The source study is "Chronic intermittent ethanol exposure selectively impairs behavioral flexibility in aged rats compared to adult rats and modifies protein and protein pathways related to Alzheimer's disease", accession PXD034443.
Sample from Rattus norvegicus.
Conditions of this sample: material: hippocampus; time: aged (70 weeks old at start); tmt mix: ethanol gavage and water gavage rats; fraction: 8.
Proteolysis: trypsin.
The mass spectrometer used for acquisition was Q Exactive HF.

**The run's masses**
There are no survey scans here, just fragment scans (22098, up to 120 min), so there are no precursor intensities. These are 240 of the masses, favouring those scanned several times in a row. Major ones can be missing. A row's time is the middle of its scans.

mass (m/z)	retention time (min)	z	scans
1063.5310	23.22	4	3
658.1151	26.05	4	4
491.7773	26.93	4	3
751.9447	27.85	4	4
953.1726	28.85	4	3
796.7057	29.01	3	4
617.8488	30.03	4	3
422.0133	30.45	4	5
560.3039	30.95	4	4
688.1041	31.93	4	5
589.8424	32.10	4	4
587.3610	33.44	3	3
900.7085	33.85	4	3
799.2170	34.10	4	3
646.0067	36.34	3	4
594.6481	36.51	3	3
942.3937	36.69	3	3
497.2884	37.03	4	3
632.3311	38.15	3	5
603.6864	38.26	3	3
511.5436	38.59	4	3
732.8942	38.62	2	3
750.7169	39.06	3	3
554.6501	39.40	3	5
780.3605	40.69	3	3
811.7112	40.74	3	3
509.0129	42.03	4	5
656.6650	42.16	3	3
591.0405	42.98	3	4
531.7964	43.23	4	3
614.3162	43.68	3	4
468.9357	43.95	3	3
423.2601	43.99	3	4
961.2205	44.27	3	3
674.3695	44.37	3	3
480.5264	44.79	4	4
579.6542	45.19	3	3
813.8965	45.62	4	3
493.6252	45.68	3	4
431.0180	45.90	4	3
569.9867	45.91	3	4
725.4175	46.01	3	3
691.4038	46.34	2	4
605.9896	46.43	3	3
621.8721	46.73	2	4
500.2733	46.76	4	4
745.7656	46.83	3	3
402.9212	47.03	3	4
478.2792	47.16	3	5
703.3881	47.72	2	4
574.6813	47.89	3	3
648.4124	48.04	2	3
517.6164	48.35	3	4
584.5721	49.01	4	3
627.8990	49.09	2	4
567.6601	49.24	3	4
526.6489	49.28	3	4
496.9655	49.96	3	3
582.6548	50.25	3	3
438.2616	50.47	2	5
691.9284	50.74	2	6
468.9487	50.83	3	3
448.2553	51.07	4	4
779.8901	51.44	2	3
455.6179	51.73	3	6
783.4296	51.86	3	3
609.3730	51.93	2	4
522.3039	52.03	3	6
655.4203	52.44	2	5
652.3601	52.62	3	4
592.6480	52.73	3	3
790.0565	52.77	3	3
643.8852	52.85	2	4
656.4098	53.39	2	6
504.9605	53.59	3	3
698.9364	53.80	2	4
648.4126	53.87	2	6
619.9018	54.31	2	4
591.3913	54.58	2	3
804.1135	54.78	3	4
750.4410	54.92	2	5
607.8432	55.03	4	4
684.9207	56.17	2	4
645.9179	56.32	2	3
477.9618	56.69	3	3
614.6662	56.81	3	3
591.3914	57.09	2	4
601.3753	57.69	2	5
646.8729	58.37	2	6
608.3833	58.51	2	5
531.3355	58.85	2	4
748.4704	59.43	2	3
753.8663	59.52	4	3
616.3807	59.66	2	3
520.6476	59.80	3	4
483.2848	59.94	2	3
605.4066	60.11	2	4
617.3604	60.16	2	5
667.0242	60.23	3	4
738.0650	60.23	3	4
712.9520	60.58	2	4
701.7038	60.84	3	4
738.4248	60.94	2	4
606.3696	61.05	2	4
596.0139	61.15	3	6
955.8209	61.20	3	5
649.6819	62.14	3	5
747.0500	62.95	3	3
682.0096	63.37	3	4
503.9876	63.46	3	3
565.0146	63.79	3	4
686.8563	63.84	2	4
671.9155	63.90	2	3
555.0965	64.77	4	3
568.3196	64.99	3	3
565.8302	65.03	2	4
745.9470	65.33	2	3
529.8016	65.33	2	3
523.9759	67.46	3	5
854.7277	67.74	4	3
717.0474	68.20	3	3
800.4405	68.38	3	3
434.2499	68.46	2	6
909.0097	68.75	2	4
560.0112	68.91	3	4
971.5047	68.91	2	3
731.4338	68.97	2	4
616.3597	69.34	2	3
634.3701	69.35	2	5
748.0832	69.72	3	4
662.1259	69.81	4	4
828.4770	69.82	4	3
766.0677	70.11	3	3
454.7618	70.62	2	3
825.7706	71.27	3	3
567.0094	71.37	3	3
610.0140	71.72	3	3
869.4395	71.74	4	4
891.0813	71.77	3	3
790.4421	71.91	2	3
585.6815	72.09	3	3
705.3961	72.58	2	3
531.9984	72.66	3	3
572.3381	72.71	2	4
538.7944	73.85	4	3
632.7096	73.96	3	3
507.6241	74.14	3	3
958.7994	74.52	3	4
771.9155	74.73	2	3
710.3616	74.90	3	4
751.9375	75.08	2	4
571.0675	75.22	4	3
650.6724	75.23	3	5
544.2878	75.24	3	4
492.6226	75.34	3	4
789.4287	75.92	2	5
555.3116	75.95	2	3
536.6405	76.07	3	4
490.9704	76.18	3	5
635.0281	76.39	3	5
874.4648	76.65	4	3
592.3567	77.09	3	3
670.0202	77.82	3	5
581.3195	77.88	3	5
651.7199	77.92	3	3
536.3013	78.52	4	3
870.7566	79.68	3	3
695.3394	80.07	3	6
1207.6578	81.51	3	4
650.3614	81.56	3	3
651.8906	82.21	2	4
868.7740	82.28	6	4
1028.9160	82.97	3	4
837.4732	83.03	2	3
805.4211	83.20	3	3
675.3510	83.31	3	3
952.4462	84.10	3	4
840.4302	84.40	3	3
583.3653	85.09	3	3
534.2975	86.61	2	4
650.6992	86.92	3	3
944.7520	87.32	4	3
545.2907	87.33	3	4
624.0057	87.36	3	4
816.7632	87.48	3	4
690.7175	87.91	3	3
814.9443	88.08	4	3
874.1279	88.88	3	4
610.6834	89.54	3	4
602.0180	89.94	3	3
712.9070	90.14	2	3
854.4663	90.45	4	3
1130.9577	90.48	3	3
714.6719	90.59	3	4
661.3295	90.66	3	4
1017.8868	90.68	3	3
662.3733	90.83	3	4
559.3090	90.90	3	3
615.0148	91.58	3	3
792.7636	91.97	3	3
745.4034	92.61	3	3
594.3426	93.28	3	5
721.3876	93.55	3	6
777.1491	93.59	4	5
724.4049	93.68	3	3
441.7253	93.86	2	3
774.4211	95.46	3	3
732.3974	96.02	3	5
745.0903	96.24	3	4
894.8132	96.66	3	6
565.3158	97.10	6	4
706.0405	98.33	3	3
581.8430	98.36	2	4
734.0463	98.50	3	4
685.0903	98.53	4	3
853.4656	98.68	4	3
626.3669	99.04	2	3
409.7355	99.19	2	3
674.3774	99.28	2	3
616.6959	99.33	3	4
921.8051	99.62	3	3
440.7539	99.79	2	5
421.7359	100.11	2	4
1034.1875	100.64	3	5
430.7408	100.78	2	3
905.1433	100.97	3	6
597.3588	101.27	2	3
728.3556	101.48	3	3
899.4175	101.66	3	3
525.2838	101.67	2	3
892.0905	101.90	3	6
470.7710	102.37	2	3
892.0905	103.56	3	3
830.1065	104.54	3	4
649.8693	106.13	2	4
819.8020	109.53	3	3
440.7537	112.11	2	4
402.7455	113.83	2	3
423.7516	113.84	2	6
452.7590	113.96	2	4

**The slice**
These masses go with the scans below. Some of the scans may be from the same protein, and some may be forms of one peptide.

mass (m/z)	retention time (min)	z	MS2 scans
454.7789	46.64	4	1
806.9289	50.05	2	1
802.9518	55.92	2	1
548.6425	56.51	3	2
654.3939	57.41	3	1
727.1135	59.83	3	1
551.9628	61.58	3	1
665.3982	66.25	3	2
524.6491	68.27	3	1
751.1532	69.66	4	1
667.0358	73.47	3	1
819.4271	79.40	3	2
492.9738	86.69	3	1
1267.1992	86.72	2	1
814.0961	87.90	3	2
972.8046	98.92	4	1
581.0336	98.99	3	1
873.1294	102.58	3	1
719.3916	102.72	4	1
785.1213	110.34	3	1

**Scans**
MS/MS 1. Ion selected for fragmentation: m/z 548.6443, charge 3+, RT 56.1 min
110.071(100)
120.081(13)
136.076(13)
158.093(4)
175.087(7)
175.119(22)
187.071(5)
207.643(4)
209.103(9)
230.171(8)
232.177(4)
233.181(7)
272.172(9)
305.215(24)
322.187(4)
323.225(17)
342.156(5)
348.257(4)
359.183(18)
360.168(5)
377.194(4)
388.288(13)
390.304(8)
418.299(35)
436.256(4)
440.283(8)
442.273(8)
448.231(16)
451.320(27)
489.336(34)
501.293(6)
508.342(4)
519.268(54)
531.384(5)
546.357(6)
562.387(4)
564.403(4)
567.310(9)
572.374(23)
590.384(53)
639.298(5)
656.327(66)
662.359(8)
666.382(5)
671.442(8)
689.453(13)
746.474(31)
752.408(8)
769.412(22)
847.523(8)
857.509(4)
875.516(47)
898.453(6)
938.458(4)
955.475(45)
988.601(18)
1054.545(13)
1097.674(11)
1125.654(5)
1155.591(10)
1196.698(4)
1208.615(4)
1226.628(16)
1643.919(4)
Peak assignments: 110.071 imm. H; 136.076 imm. Y; 158.093 y1-NH3; 175.119 y1; 272.172 y2; 305.215 whole tag; 442.273 b1; 662.359 b3; 1643.919 precursor
Putative peptide: [+304.2071]-HYGLNQLLEPR
P(correct): 0.50
Other contenders: another sequence or form, probability 0.50
Source protein: Nuclear pore complex protein Nup98-Nup96 (Nup98, P49793), if the peptide is right

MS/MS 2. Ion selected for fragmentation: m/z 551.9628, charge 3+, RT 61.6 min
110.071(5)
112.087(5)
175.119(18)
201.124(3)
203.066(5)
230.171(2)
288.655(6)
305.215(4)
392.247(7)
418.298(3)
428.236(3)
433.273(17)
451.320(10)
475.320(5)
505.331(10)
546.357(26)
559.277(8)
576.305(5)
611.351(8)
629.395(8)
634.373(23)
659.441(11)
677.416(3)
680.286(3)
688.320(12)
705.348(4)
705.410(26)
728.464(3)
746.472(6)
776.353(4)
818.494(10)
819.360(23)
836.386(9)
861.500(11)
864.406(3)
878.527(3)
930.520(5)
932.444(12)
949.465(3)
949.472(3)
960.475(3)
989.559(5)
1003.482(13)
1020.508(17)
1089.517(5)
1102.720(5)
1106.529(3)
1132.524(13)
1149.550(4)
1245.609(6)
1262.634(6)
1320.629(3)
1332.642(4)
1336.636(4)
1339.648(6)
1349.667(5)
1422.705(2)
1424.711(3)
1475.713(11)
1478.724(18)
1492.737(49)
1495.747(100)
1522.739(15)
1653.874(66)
Peak assignments: 112.087 imm. R-NH3; 175.119 y1; 288.655 y4++; 305.215 whole tag; 392.247 b1; 428.236 y3-NH3; 505.331 b2; 559.277 y4-NH3; 576.305 y4; 634.373 b3; 677.416 a4; 688.320 y5-NH3; 705.348 y5; 705.410 b4; 818.494 b5; 819.360 y6-NH3; 836.386 y6; 932.444 y7-NH3; 949.472 y7; 1003.482 y8-NH3; 1020.508 y8; 1132.524 y9-NH3; 1149.550 y9; 1245.609 y10-NH3; 1262.634 y10; 1653.874 precursor
Putative peptide: [+304.2071]-SIEALMEMNRR
P(correct): 0.99
Source protein: Disks large homolog 3 (Dlg3, Q62936)

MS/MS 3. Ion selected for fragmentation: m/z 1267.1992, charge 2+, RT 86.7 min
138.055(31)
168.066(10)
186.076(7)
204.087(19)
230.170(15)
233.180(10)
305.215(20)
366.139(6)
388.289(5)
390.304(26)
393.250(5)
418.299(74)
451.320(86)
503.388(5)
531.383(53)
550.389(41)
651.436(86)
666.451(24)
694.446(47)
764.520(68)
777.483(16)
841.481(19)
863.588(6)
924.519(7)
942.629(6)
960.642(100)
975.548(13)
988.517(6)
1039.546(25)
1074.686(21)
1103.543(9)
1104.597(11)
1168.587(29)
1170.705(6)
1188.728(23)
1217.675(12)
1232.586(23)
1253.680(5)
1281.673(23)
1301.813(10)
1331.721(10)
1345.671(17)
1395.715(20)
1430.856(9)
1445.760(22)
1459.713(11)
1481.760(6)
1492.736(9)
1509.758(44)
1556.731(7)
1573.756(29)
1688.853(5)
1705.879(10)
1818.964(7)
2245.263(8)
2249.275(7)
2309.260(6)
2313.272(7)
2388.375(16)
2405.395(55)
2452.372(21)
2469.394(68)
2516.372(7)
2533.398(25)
Peak assignments: 305.215 whole tag; 390.304 a1; 418.299 b1; 451.320 y1; 503.388 a2; 531.383 b2; 550.389 y2; 651.436 y3; 666.451 a3; 694.446 b3; 764.520 y4; 777.483 b4-CH4SO; 841.481 b4; 863.588 y5; 924.519 b5-CH4SO; 942.629 y6-H2O; 960.642 y6; 988.517 b5; 1039.546 b6-CH4SO; 1074.686 y7; 1103.543 b6; 1168.587 b7-CH4SO; 1188.728 y8; 1232.586 b7; 1281.673 b8-CH4SO; 1301.813 y9; 1345.671 b8; 1395.715 b9-CH4SO; 1430.856 y10; 1459.713 b9; 1509.758 b10-CH4SO; 1556.731 b10-NH3; 1573.756 b10; 1705.879 b12-CH4SO; 1818.964 b13-CH4SO; 2533.398 precursor
Putative peptide: [+304.2071]-ILYM[+15.9949]M[+15.9949]DEINNPVLTVK[+304.2071]
P(correct): 0.99
Source protein: Cytochrome c oxidase subunit 2 (Mt-co2, P00406)

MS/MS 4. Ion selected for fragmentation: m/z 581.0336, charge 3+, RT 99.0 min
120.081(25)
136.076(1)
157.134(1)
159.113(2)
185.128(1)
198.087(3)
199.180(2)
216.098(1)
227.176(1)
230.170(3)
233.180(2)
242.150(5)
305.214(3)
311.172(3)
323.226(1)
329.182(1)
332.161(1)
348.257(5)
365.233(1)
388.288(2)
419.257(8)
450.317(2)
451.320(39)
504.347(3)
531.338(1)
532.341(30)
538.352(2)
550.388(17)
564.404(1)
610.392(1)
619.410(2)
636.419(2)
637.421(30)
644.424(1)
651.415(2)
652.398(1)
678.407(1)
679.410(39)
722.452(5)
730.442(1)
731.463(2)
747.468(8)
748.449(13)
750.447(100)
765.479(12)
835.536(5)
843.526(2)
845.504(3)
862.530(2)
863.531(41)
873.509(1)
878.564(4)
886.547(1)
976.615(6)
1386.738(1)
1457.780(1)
Peak assignments: 120.081 imm. F; 157.134 int(AI-CO); 185.128 int(AI); 198.087 int(QS-H2O); 199.180 int(IL-CO); 216.098 int(QS); 227.176 int(IL); 242.150 int(LQ); 305.214 whole tag; 311.172 int(LQS-H2O); 329.182 int(LQS); 419.257 b1; 451.320 y1; 504.347 a2; 532.341 b2; 550.388 y2; 619.410 y3-H2O; 637.421 y3; 651.415 a3; 679.410 b3; 722.452 a4; 747.468 y4-H2O; 748.449 y4-NH3; 750.447 b4; 765.479 y4; 835.536 a5; 863.531 b5; 878.564 y5; 976.615 b6
Putative peptide: [+304.2071]-NIFAILQSVK[+304.2071]
P(correct): 0.99
Source protein: Parafibromin (Cdc73, Q4V8C8)

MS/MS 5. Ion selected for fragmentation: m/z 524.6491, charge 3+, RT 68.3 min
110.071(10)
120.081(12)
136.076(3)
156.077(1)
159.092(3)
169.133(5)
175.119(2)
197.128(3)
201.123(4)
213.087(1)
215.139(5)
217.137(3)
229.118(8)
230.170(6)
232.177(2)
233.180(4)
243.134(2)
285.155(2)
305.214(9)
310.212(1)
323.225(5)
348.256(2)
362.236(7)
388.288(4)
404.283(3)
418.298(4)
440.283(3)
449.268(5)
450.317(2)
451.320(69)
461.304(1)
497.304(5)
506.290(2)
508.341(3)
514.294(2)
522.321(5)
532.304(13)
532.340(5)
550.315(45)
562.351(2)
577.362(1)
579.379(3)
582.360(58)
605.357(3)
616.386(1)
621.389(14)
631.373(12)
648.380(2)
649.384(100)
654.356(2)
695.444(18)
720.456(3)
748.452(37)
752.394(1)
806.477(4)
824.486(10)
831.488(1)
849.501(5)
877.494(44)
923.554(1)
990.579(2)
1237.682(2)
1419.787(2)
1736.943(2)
Peak assignments: 201.123 int(TV); 215.139 int(EL-CO); 229.118 int(VE); 243.134 int(EL); 305.214 whole tag; 362.236 b1; 449.268 b2; 451.320 y1; 522.321 a3; 532.304 b3-H2O; 550.315 b3; 582.360 y2; 621.389 a4; 631.373 b4-H2O; 649.384 b4; 695.444 y3; 720.456 a5; 748.452 b5; 806.477 y4-H2O; 824.486 y4; 849.501 a6; 877.494 b6; 923.554 y5; 990.579 b7
Putative peptide: [+304.2071]-GSTVVELMK[+304.2071]
P(correct): 0.99
Source protein: Glutamate receptor-interacting protein 1 (Grip1, P97879)

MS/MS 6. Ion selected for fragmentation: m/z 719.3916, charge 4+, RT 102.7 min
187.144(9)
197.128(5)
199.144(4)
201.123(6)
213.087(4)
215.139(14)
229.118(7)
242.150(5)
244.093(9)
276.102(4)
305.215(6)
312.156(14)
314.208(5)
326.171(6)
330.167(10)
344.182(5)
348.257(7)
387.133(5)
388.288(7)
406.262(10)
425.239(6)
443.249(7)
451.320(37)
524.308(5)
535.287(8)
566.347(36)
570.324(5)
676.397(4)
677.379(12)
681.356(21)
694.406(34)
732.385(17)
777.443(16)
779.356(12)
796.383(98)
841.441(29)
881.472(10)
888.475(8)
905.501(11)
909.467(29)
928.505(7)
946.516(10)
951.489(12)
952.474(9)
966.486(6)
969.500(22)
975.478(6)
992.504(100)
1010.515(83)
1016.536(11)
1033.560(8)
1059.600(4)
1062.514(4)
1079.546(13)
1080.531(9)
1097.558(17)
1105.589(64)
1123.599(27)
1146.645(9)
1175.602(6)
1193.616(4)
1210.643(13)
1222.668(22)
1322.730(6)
Peak assignments: 187.144 int(IT-CO); 197.128 int(IT-H2O); 199.144 int(VV); 201.123 int(DI-CO); 215.139 int(IT); 229.118 int(DI); 242.150 int(LQ); 244.093 int(QD); 276.102 int(M[+15.9949]Q); 305.215 whole tag; 312.156 int(DIT-H2O); 314.208 int(TLV); 326.171 int(ETL-H2O); 330.167 int(DIT); 344.182 int(ETL); 406.262 b1; 443.249 int(DITL); 451.320 y1; 535.287 b2-H2O; 566.347 y2; 676.397 y3-H2O; 677.379 y3-NH3; 681.356 b3; 694.406 y3; 732.385 b4-CH4SO; 777.443 y4-CH4SO; 779.356 b4-NH3; 796.383 b4; 841.441 y4; 881.472 a5; 905.501 y5-CH4SO; 909.467 b5; 946.516 b6-CH4SO; 951.489 y5-H2O; 952.474 y5-NH3; 969.500 y5; 992.504 b6-H2O; 1010.515 b6; 1033.560 y6-CH4SO; 1059.600 b7-CH4SO; 1079.546 y6-H2O; 1080.531 y6-NH3; 1097.558 y6; 1105.589 b7-H2O; 1123.599 b7; 1146.645 y7-CH4SO; 1193.616 y7-NH3; 1210.643 y7; 1222.668 b8
Putative peptide: [+304.2071]-TM[+15.9949]QDITLVVETLLQQM[+15.9949]QDK[+304.2071]
P(correct): 0.99
Source protein: Heat shock factor-binding protein 1 (Hsbp1, Q8K3X8)

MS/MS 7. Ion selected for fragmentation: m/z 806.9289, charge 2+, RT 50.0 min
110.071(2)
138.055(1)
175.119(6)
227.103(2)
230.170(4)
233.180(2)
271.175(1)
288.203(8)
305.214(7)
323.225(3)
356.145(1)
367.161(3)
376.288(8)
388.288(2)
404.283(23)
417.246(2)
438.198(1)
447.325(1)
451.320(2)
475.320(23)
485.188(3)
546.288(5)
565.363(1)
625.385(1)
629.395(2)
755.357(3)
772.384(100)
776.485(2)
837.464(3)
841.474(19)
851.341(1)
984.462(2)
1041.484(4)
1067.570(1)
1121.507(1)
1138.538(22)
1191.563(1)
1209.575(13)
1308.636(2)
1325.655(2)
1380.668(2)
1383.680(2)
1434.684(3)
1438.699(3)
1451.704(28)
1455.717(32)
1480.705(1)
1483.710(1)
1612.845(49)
Peak assignments: 175.119 y1; 227.103 int(PE); 271.175 y2-NH3; 288.203 y2; 305.214 whole tag; 356.145 int(PEE); 367.161 int(PGPD); 376.288 a1; 404.283 b1; 417.246 y3; 447.325 a2; 475.320 b2; 485.188 int(PEEE); 546.288 y4; 629.395 b4; 755.357 y6-NH3; 772.384 y6; 841.474 b6; 984.462 y8; 1041.484 y9; 1067.570 b8; 1121.507 y10-NH3; 1138.538 y10; 1191.563 y11-H2O; 1209.575 y11; 1325.655 b10; 1612.845 precursor
Putative peptide: [+304.2071]-VAPGPDPEEEIR
P(correct): 0.99
Source protein: KN motif and ankyrin repeat domain-containing protein 2 (Kank2, D3ZD05)

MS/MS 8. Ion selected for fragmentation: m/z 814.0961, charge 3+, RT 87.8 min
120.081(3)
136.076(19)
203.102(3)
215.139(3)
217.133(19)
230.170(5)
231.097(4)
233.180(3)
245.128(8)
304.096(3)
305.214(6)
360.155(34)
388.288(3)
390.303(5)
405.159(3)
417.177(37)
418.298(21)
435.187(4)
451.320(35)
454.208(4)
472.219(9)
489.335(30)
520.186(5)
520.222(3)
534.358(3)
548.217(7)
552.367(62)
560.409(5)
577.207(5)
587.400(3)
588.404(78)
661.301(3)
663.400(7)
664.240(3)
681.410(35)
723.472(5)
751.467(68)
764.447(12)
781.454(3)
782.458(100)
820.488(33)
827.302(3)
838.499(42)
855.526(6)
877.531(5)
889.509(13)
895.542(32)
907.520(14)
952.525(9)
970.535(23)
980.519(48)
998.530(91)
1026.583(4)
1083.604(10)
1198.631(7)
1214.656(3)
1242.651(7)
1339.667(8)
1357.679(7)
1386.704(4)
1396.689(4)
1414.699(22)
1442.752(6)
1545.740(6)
Peak assignments: 120.081 imm. F; 136.076 imm. Y; 203.102 int(TE-CO); 215.139 int(IT); 217.133 int(PF-CO); 231.097 int(TE); 245.128 int(PF); 304.096 int(DGM); 305.214 whole tag; 360.155 int(PFD); 390.303 a1; 405.159 int(C[+57.0215]PF); 417.177 int(PFDG); 418.298 b1; 451.320 y1; 489.335 b2; 520.186 int(C[+57.0215]PFD); 534.358 y2-H2O; 548.217 int(PFDGM); 552.367 y2; 560.409 a3; 588.404 b3; 661.301 int(PFDGMI); 663.400 y3-H2O; 681.410 y3; 723.472 a4; 751.467 b4; 764.447 y4-H2O; 782.458 y4; 820.488 b5-H2O; 838.499 b5; 877.531 y5-H2O; 895.542 y5; 970.535 a6; 980.519 b6-H2O; 998.530 b6; 1026.583 y6; 1083.604 y7; 1198.631 y8; 1214.656 a8; 1242.651 b8; 1339.667 b9-H2O; 1357.679 b9; 1386.704 a10; 1396.689 b10-H2O; 1414.699 b10; 1442.752 y10; 1545.740 b11
Putative peptide: [+304.2071]-IAVYSC[+57.0215]PFDGMITETK[+304.2071]
P(correct): 0.99
Source protein: T-complex protein 1 subunit theta (Cct8, D4ACB8)

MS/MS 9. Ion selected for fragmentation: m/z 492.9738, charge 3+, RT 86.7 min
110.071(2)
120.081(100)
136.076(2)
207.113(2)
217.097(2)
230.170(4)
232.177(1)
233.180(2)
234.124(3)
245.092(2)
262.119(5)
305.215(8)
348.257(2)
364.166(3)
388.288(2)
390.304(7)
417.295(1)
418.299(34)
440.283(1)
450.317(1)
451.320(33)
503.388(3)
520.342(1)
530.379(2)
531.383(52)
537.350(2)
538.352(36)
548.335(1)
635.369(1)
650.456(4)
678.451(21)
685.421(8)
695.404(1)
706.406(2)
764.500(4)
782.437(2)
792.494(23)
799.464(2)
Peak assignments: 120.081 imm. F; 234.124 int(FN-CO); 262.119 int(FN); 305.215 whole tag; 390.304 a1; 418.299 b1; 451.320 y1; 503.388 a2; 520.342 y2-H2O; 531.383 b2; 538.352 y2; 650.456 a3; 678.451 b3; 685.421 y3; 764.500 a4; 782.437 y4-NH3; 792.494 b4; 799.464 y4
Putative peptide: [+304.2071]-LLFNFSK[+304.2071]
P(correct): 0.99
Source protein: Electrogenic sodium bicarbonate cotransporter 1 (Slc4a4, Q9JI66)

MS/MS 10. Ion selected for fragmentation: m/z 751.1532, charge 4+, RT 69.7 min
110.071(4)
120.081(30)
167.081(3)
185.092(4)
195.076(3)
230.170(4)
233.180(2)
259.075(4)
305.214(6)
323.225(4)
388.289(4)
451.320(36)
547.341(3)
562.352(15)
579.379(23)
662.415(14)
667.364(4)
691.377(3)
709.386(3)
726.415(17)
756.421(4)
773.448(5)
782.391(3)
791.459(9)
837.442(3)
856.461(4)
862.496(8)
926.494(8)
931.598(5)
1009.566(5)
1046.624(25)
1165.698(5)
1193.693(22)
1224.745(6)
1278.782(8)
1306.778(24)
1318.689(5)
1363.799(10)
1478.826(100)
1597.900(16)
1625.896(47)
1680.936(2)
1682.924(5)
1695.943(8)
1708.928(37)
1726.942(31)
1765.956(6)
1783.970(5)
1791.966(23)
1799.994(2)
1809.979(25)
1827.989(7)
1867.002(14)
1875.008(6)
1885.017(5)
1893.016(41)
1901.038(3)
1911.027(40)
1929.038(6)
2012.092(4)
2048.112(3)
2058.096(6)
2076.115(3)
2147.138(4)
Peak assignments: 110.071 imm. H; 120.081 imm. F; 305.214 whole tag; 451.320 y1; 562.352 y2-NH3; 579.379 y2; 662.415 y3-CH4SO; 709.386 y3-NH3; 726.415 y3; 791.459 y4-CH4SO; 837.442 y4-H2O; 862.496 y5-CH4SO; 926.494 y5; 931.598 b3; 1009.566 y6-CH4SO; 1046.624 b4; 1165.698 a5; 1193.693 b5; 1278.782 a6; 1306.778 b6; 1363.799 b7; 1478.826 b8; 1597.900 a9; 1625.896 b9; 1708.928 b10-H2O; 1726.942 b10; 1799.994 a11; 1809.979 b11-H2O; 1827.989 b11; 1901.038 a12; 1911.027 b12-H2O; 1929.038 b12; 2048.112 a13; 2058.096 b13-H2O; 2076.115 b13; 2147.138 b14
Putative peptide: [+304.2071]-GK[+304.2071]HDFIGDFTTTFAEM[+15.9949]QK[+304.2071]
P(correct): 0.99
Source protein: Copine-7 (Cpne7, H1UBN0)

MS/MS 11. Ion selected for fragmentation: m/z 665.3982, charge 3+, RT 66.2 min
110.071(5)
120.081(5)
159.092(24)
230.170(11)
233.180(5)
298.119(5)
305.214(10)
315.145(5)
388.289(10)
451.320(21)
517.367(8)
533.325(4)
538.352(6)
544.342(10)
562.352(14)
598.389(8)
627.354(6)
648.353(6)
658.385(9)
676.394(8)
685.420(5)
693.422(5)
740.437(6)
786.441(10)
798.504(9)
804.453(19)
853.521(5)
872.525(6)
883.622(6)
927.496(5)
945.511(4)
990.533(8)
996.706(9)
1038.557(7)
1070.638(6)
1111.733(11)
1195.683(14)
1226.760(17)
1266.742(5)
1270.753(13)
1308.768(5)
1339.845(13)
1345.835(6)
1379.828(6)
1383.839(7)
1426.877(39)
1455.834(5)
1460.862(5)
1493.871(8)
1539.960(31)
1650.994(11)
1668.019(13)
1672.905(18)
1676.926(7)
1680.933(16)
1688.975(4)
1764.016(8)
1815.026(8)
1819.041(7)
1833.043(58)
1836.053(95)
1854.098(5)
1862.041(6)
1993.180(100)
Peak assignments: 120.081 imm. F; 305.214 whole tag; 451.320 y1; 533.325 b2; 538.352 y2; 648.353 b3; 685.420 y3; 798.504 y4; 1195.683 b5; 1308.768 b6; 1345.835 y6; 1455.834 b7; 1460.862 y7; 1993.180 precursor
Putative peptide: [+304.2071]-LDDK[+304.2071]DLFSK[+304.2071] as its M+1 isotope
P(correct): 0.85
Other contenders: another sequence or form, probability 0.15
Source protein: Copine-7 (Cpne7, H1UBN0)

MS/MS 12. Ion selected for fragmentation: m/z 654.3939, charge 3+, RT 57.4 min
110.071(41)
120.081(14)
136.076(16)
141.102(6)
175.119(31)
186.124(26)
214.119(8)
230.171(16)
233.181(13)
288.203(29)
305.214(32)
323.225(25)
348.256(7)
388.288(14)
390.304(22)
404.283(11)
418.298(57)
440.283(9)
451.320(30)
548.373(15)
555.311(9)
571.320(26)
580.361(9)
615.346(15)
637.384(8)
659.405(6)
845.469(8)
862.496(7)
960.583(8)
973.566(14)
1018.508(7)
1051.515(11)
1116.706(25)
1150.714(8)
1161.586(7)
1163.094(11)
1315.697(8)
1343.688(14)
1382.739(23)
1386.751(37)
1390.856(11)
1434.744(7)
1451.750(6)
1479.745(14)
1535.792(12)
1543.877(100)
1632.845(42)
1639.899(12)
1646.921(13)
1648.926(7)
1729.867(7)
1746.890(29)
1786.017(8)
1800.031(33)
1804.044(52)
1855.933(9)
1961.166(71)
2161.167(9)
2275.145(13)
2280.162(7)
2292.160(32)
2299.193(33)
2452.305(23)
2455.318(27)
Peak assignments: 175.119 y1; 288.203 y2; 305.214 whole tag; 390.304 a1; 418.298 b1; 571.320 y5; 845.469 b5; 973.566 int(PTNDLK[+304.2071]); 1116.706 y7; 1390.856 b7; 1543.877 y11; 1961.166 precursor
Putative peptide: [+304.2071]-IPTNDLK[+304.2071]PGELR
P(correct): 0.75
Other contenders: another sequence or form, probability 0.25
Source protein: Cytochrome c oxidase subunit 2 (Mt-co2, P00406), if the peptide is right

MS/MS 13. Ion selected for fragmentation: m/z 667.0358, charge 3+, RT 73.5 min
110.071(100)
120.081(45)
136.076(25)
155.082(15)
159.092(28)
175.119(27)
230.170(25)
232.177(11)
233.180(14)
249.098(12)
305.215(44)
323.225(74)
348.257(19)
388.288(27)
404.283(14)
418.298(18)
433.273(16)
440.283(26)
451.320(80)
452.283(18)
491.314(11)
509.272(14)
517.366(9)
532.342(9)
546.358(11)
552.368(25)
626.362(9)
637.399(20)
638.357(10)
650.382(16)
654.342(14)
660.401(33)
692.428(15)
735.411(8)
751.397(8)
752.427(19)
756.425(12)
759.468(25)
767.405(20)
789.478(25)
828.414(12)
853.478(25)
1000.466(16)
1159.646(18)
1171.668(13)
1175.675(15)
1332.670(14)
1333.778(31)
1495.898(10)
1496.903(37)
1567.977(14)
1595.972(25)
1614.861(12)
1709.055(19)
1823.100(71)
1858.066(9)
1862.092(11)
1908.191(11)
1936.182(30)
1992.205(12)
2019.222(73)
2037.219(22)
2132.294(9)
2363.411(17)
Peak assignments: 159.092 imm. W; 305.215 whole tag; 433.273 b1; 451.320 y1; 546.358 b2; 637.399 y2; 660.401 b3; 752.427 y3; 759.468 b4
Putative peptide: [+304.2071]-QINVC[+57.0215]SQLDWK[+304.2071]
P(correct): 0.99
Source protein: Nuclear pore complex protein Nup98-Nup96 (Nup98, P49793)

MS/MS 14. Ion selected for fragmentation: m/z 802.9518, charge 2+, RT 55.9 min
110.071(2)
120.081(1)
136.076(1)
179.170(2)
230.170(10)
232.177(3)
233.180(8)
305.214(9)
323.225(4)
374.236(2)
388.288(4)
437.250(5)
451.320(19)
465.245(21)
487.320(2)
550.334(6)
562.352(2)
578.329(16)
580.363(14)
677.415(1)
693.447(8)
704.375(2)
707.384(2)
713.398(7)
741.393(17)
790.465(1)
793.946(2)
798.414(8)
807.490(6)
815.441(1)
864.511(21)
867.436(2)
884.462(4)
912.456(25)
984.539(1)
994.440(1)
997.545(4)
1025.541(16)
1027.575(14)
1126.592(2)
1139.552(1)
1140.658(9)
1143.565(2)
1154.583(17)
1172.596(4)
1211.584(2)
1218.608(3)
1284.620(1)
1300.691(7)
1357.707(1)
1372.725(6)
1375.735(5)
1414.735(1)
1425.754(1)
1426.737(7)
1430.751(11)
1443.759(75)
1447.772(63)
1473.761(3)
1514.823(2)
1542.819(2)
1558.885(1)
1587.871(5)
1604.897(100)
Peak assignments: 136.076 imm. Y; 305.214 whole tag; 437.250 a1; 451.320 y1; 465.245 b1; 550.334 a2; 562.352 y2-H2O; 578.329 b2; 580.363 y2; 693.447 y3; 713.398 a3; 741.393 b3; 790.465 y4-NH3; 793.946 precursor-H2O++; 798.414 b4; 807.490 y4; 864.511 y5; 884.462 a5; 912.456 b5; 997.545 a6; 1025.541 b6; 1027.575 y6; 1126.592 a7; 1140.658 y7; 1154.583 b7; 1604.897 precursor
Putative peptide: [+304.2071]-C[+57.0215]LYGNIEK[+304.2071]
P(correct): 0.99
Source protein: Heterogeneous nuclear ribonucleoprotein L-like (Hnrnpll, A0ABK0M262)

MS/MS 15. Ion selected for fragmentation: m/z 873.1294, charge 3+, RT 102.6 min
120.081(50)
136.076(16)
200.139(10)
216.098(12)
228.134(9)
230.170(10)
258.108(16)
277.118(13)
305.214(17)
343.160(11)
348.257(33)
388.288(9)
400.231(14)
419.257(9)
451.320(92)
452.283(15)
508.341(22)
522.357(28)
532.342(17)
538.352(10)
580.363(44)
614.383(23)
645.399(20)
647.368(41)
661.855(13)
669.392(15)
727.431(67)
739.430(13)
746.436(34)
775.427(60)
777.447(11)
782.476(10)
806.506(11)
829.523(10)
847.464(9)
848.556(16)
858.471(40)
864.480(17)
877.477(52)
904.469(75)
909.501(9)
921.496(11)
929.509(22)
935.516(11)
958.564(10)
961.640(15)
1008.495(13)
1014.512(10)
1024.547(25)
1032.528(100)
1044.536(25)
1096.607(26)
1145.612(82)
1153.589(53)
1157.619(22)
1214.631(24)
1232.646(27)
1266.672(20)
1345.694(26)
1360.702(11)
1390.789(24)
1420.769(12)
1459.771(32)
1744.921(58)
Peak assignments: 120.081 imm. F; 200.139 int(QV-CO); 216.098 int(SQ); 228.134 int(QV); 258.108 int(QE); 277.118 int(FE); 305.214 whole tag; 419.257 b1; 451.320 y1; 532.342 b2; 580.363 y2; 647.368 b3; 727.431 y3; 775.427 b4; 858.471 y4; 904.469 b5; 929.509 y5; 1014.512 b6-H2O; 1032.528 b6; 1044.536 y6; 1145.612 b7; 1157.619 y7; 1214.631 b8-H2O; 1232.646 b8; 1360.702 b9; 1459.771 b10
Putative peptide: [+304.2071]-NLDQEQLSQVLDAMFEK[+304.2071] as its M+1 isotope
P(correct): 0.90
Source protein: cAMP-dependent protein kinase type II-alpha regulatory subunit (Prkar2a, P12368)

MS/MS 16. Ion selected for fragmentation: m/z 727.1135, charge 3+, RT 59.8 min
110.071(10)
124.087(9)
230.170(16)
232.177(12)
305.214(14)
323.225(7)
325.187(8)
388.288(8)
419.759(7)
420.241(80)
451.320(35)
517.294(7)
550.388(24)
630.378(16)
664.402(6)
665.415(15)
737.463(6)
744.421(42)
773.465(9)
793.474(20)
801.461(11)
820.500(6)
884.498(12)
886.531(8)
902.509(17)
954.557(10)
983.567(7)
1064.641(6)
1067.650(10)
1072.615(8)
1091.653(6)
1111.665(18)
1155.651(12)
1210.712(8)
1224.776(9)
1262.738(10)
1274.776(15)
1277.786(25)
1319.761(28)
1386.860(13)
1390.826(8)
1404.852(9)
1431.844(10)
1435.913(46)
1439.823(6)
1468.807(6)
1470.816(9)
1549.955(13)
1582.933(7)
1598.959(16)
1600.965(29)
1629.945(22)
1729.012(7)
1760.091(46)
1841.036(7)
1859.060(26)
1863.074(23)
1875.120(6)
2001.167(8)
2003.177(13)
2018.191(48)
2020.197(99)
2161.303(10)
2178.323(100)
Peak assignments: 305.214 whole tag; 325.187 int(PLN); 420.241 b1; 451.320 y1; 517.294 b2; 550.388 y2; 630.378 b3; 665.415 y3; 744.421 b4; 793.474 y4; 886.531 int(PIK[+304.2071]QD); 954.557 b6; 1386.860 b7; 1435.913 y7; 1549.955 y8; 1629.945 b9; 1729.012 b10; 1760.091 y10
Putative peptide: [+304.2071]-DPLNPIK[+304.2071]QDVK[+304.2071]
P(correct): 0.99
Source protein: inorganic diphosphatase (Ppa1, Q499R7)

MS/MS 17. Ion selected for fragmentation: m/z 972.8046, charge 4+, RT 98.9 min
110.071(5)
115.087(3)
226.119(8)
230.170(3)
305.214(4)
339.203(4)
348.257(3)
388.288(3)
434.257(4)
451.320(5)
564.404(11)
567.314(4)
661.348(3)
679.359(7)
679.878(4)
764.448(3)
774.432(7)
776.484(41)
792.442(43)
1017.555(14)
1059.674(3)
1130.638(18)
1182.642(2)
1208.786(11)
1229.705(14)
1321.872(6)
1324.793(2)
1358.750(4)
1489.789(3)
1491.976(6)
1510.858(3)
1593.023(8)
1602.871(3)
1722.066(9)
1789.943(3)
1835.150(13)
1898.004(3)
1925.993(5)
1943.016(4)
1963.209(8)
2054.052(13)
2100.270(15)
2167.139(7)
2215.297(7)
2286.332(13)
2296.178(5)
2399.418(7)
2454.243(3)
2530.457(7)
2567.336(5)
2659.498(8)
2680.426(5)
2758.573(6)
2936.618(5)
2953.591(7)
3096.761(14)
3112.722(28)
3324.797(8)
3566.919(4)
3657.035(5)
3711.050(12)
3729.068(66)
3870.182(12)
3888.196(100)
Peak assignments: 110.071 imm. H; 226.119 int(PQ); 305.214 whole tag; 339.203 int(LPQ); 434.257 b1; 451.320 y1; 564.404 y2; 567.314 int(PQLVE); 661.348 b4-H2O; 679.359 b4; 764.448 a5; 774.432 b5-H2O; 776.484 y4; 792.442 b5; 1017.555 b7; 1130.638 b8; 1208.786 y5; 1229.705 b9; 1321.872 y6; 1358.750 b10; 1489.789 b11; 1491.976 y8; 1593.023 y9; 1602.871 b12; 1722.066 y10; 1835.150 y11; 1898.004 a15; 1925.993 b15; 1963.209 y12; 2054.052 b16; 2100.270 y13; 2167.139 b17; 2215.297 y14; 2286.332 y15; 2296.178 b18; 2399.418 y16; 2454.243 b20; 2530.457 y17; 2567.336 b21; 2659.498 y18; 2680.426 b22; 2758.573 y19; 3096.761 y22; 3112.722 b23; 3324.797 b25; 3888.196 precursor
Putative peptide: [+304.2071]-EASSLPQLVEMIADHQIETGLLK[+304.2071]PDLK[+304.2071]
P(correct): 0.99
Source protein: Electrogenic sodium bicarbonate cotransporter 1 (Slc4a4, Q9JI66)

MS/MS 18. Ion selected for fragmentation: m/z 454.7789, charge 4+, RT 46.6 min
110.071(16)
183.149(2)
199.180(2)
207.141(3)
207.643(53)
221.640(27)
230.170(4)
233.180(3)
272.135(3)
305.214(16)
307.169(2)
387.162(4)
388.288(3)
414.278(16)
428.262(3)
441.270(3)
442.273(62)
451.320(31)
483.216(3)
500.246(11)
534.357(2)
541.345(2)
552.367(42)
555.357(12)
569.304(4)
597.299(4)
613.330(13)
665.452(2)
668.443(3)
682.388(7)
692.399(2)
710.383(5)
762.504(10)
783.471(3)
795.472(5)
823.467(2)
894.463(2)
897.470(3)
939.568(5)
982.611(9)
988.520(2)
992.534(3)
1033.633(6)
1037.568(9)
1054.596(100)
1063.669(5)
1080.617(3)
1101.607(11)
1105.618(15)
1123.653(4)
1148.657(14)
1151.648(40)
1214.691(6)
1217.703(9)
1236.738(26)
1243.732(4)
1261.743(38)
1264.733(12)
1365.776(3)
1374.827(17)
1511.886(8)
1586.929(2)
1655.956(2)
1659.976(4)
Peak assignments: 110.071 imm. H; 221.640 b1++; 272.135 int(DR); 305.214 whole tag; 387.162 int(DRD); 414.278 a1; 442.273 b1; 451.320 y1; 500.246 int(LDRD); 534.357 y2-H2O; 552.367 y2; 555.357 b2; 665.452 y3; 668.443 b3; 762.504 y4; 783.471 b4; 939.568 b5; 1033.633 y6; 1037.568 b6-NH3; 1054.596 b6; 1123.653 a7; 1148.657 y7; 1151.648 b7; 1236.738 a8; 1243.732 y8-H2O; 1261.743 y8; 1264.733 b8; 1365.776 b9; 1374.827 y9
Putative peptide: [+304.2071]-HLLDRDPLTK[+304.2071]
P(correct): 0.99
Source protein: Copine-7 (Cpne7, H1UBN0)

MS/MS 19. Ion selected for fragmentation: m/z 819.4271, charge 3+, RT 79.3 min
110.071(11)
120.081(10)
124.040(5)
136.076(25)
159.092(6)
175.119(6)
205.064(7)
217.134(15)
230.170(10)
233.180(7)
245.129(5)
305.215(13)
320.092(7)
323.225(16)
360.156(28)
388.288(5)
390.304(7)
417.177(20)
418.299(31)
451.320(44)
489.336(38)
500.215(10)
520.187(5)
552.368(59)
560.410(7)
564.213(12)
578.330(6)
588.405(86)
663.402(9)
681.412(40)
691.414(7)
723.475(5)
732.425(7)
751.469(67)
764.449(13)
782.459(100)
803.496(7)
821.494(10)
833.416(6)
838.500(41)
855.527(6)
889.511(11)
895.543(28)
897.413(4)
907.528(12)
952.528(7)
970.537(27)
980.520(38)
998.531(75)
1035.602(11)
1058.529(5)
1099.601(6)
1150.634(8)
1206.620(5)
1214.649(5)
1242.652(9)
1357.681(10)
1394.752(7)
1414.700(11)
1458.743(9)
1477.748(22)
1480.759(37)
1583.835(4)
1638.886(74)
Relative to scan 8, this peptide measures about 15.99 Da heavier. Shared peaks include scan 8's b8, b9, b10, y1, y2, y3, y4 and y5. Moved by the same mass: scan 8's y7 to 1099.601, y10 to 1458.743.
Peak assignments: 120.081 imm. F; 136.076 imm. Y; 205.064 int(GM[+15.9949]); 217.134 int(PF-CO); 245.129 int(PF); 305.215 whole tag; 320.092 int(DGM[+15.9949]); 360.156 int(PFD); 390.304 a1; 417.177 int(PFDG); 418.299 b1; 451.320 y1; 489.336 b2; 520.187 int(C[+57.0215]PFD); 552.368 y2; 560.410 a3; 564.213 int(PFDGM[+15.9949]); 588.405 b3; 663.402 y3-H2O; 681.412 y3; 723.475 a4; 751.469 b4; 764.449 y4-H2O; 782.459 y4; 838.500 b5; 895.543 y5; 970.537 a6; 980.520 b6-H2O; 998.531 b6; 1035.602 y7-CH4SO; 1099.601 y7; 1150.634 y8-CH4SO; 1242.652 b8; 1357.681 b9; 1394.752 y10-CH4SO; 1414.700 b10; 1458.743 y10
Putative peptide: [+304.2071]-IAVYSC[+57.0215]PFDGM[+15.9949]ITETK[+304.2071]
P(correct): 0.99
Source protein: T-complex protein 1 subunit theta (Cct8, D4ACB8)

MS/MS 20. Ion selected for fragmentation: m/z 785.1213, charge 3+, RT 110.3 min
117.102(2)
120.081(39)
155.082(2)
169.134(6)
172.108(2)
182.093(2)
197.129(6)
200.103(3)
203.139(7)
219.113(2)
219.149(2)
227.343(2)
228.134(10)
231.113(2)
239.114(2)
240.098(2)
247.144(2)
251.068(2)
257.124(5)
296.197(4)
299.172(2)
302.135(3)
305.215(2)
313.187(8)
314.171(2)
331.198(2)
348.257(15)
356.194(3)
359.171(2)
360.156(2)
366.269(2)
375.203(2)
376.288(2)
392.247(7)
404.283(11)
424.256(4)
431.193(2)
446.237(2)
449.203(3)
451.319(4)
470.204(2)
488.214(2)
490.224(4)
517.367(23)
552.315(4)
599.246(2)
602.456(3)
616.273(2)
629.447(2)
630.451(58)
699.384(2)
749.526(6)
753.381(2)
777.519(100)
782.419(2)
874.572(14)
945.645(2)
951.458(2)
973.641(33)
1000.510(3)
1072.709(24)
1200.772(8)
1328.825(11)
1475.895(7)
Peak assignments: 120.081 imm. F; 169.134 int(PV-CO); 172.108 int(QA-CO); 197.129 int(PV); 200.103 int(QA); 203.139 y2; 219.113 int(AF); 219.149 int(FV-CO); 228.134 int(VQ); 247.144 int(FV); 257.124 int(QQ); 296.197 int(PVV); 299.172 int(VQA); 302.135 int(TEA); 305.215 whole tag; 313.187 y3-H2O; 314.171 y3-NH3; 331.198 y3; 356.194 int(VQQ); 375.203 int(FVQ); 376.288 a1; 404.283 b1; 424.256 int(PVVQ); 446.237 int(AFVQ); 449.203 int(FTEA); 517.367 b2; 552.315 int(PVVQQ); 602.456 a3; 630.451 b3; 699.384 int(PVVQQF); 749.526 a4; 777.519 b4; 874.572 b5; 945.645 a6; 973.641 b6; 1072.709 b7; 1200.772 b8; 1328.825 b9; 1475.895 b10
Putative peptide: [+304.2071]-VLIFPVVQQFTEAFVQAL
P(correct): 0.99
Source protein: Importin 9 (Ipo9, D4A857)

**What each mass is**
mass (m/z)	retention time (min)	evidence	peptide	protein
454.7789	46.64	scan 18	[+304.2071]-HLLDRDPLTK[+304.2071]	Cpne7
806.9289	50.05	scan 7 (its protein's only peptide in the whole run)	[+304.2071]-VAPGPDPEEEIR	Kank2 (rests on one peptide)
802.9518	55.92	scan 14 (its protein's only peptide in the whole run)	[+304.2071]-C[+57.0215]LYGNIEK[+304.2071]	Hnrnpll (rests on one peptide)
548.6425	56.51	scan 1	[+304.2071]-HYGLNQLLEPR (uncertain)	Nup98, if the peptide is right
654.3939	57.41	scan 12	[+304.2071]-IPTNDLK[+304.2071]PGELR (uncertain)	Mt-co2, if the peptide is right
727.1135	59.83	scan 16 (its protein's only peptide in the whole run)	[+304.2071]-DPLNPIK[+304.2071]QDVK[+304.2071]	Ppa1 (rests on one peptide)
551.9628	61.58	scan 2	[+304.2071]-SIEALMEMNRR	Dlg3
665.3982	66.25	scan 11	[+304.2071]-LDDK[+304.2071]DLFSK[+304.2071] as its M+1 isotope	Cpne7
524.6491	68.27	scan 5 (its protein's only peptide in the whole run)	[+304.2071]-GSTVVELMK[+304.2071]	Grip1 (rests on one peptide)
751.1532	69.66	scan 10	[+304.2071]-GK[+304.2071]HDFIGDFTTTFAEM[+15.9949]QK[+304.2071]	Cpne7
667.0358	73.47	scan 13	[+304.2071]-QINVC[+57.0215]SQLDWK[+304.2071]	Nup98
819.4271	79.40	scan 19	[+304.2071]-IAVYSC[+57.0215]PFDGM[+15.9949]ITETK[+304.2071]	Cct8
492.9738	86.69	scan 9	[+304.2071]-LLFNFSK[+304.2071]	Slc4a4
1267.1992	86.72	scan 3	[+304.2071]-ILYM[+15.9949]M[+15.9949]DEINNPVLTVK[+304.2071]	Mt-co2
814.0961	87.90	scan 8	[+304.2071]-IAVYSC[+57.0215]PFDGMITETK[+304.2071]	Cct8
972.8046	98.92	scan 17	[+304.2071]-EASSLPQLVEMIADHQIETGLLK[+304.2071]PDLK[+304.2071]	Slc4a4
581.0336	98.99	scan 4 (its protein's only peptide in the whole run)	[+304.2071]-NIFAILQSVK[+304.2071]	Cdc73 (rests on one peptide)
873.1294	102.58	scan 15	[+304.2071]-NLDQEQLSQVLDAMFEK[+304.2071] as its M+1 isotope	Prkar2a
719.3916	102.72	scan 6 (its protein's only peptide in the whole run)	[+304.2071]-TM[+15.9949]QDITLVVETLLQQM[+15.9949]QDK[+304.2071]	Hsbp1 (rests on one peptide)
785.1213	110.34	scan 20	[+304.2071]-VLIFPVVQQFTEAFVQAL	Ipo9

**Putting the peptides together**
- Scans 9 and 17: 2 peptides of Electrogenic sodium bicarbonate cotransporter 1 (Slc4a4, Q9JI66). These scans cover residues 175-201 and 538-544 of its 1079 residues.
- Scans 10, 11 and 18: 3 peptides of Copine-7 (Cpne7, H1UBN0). These scans cover residues 30-39, 164-172 and 235-252 of its 556 residues.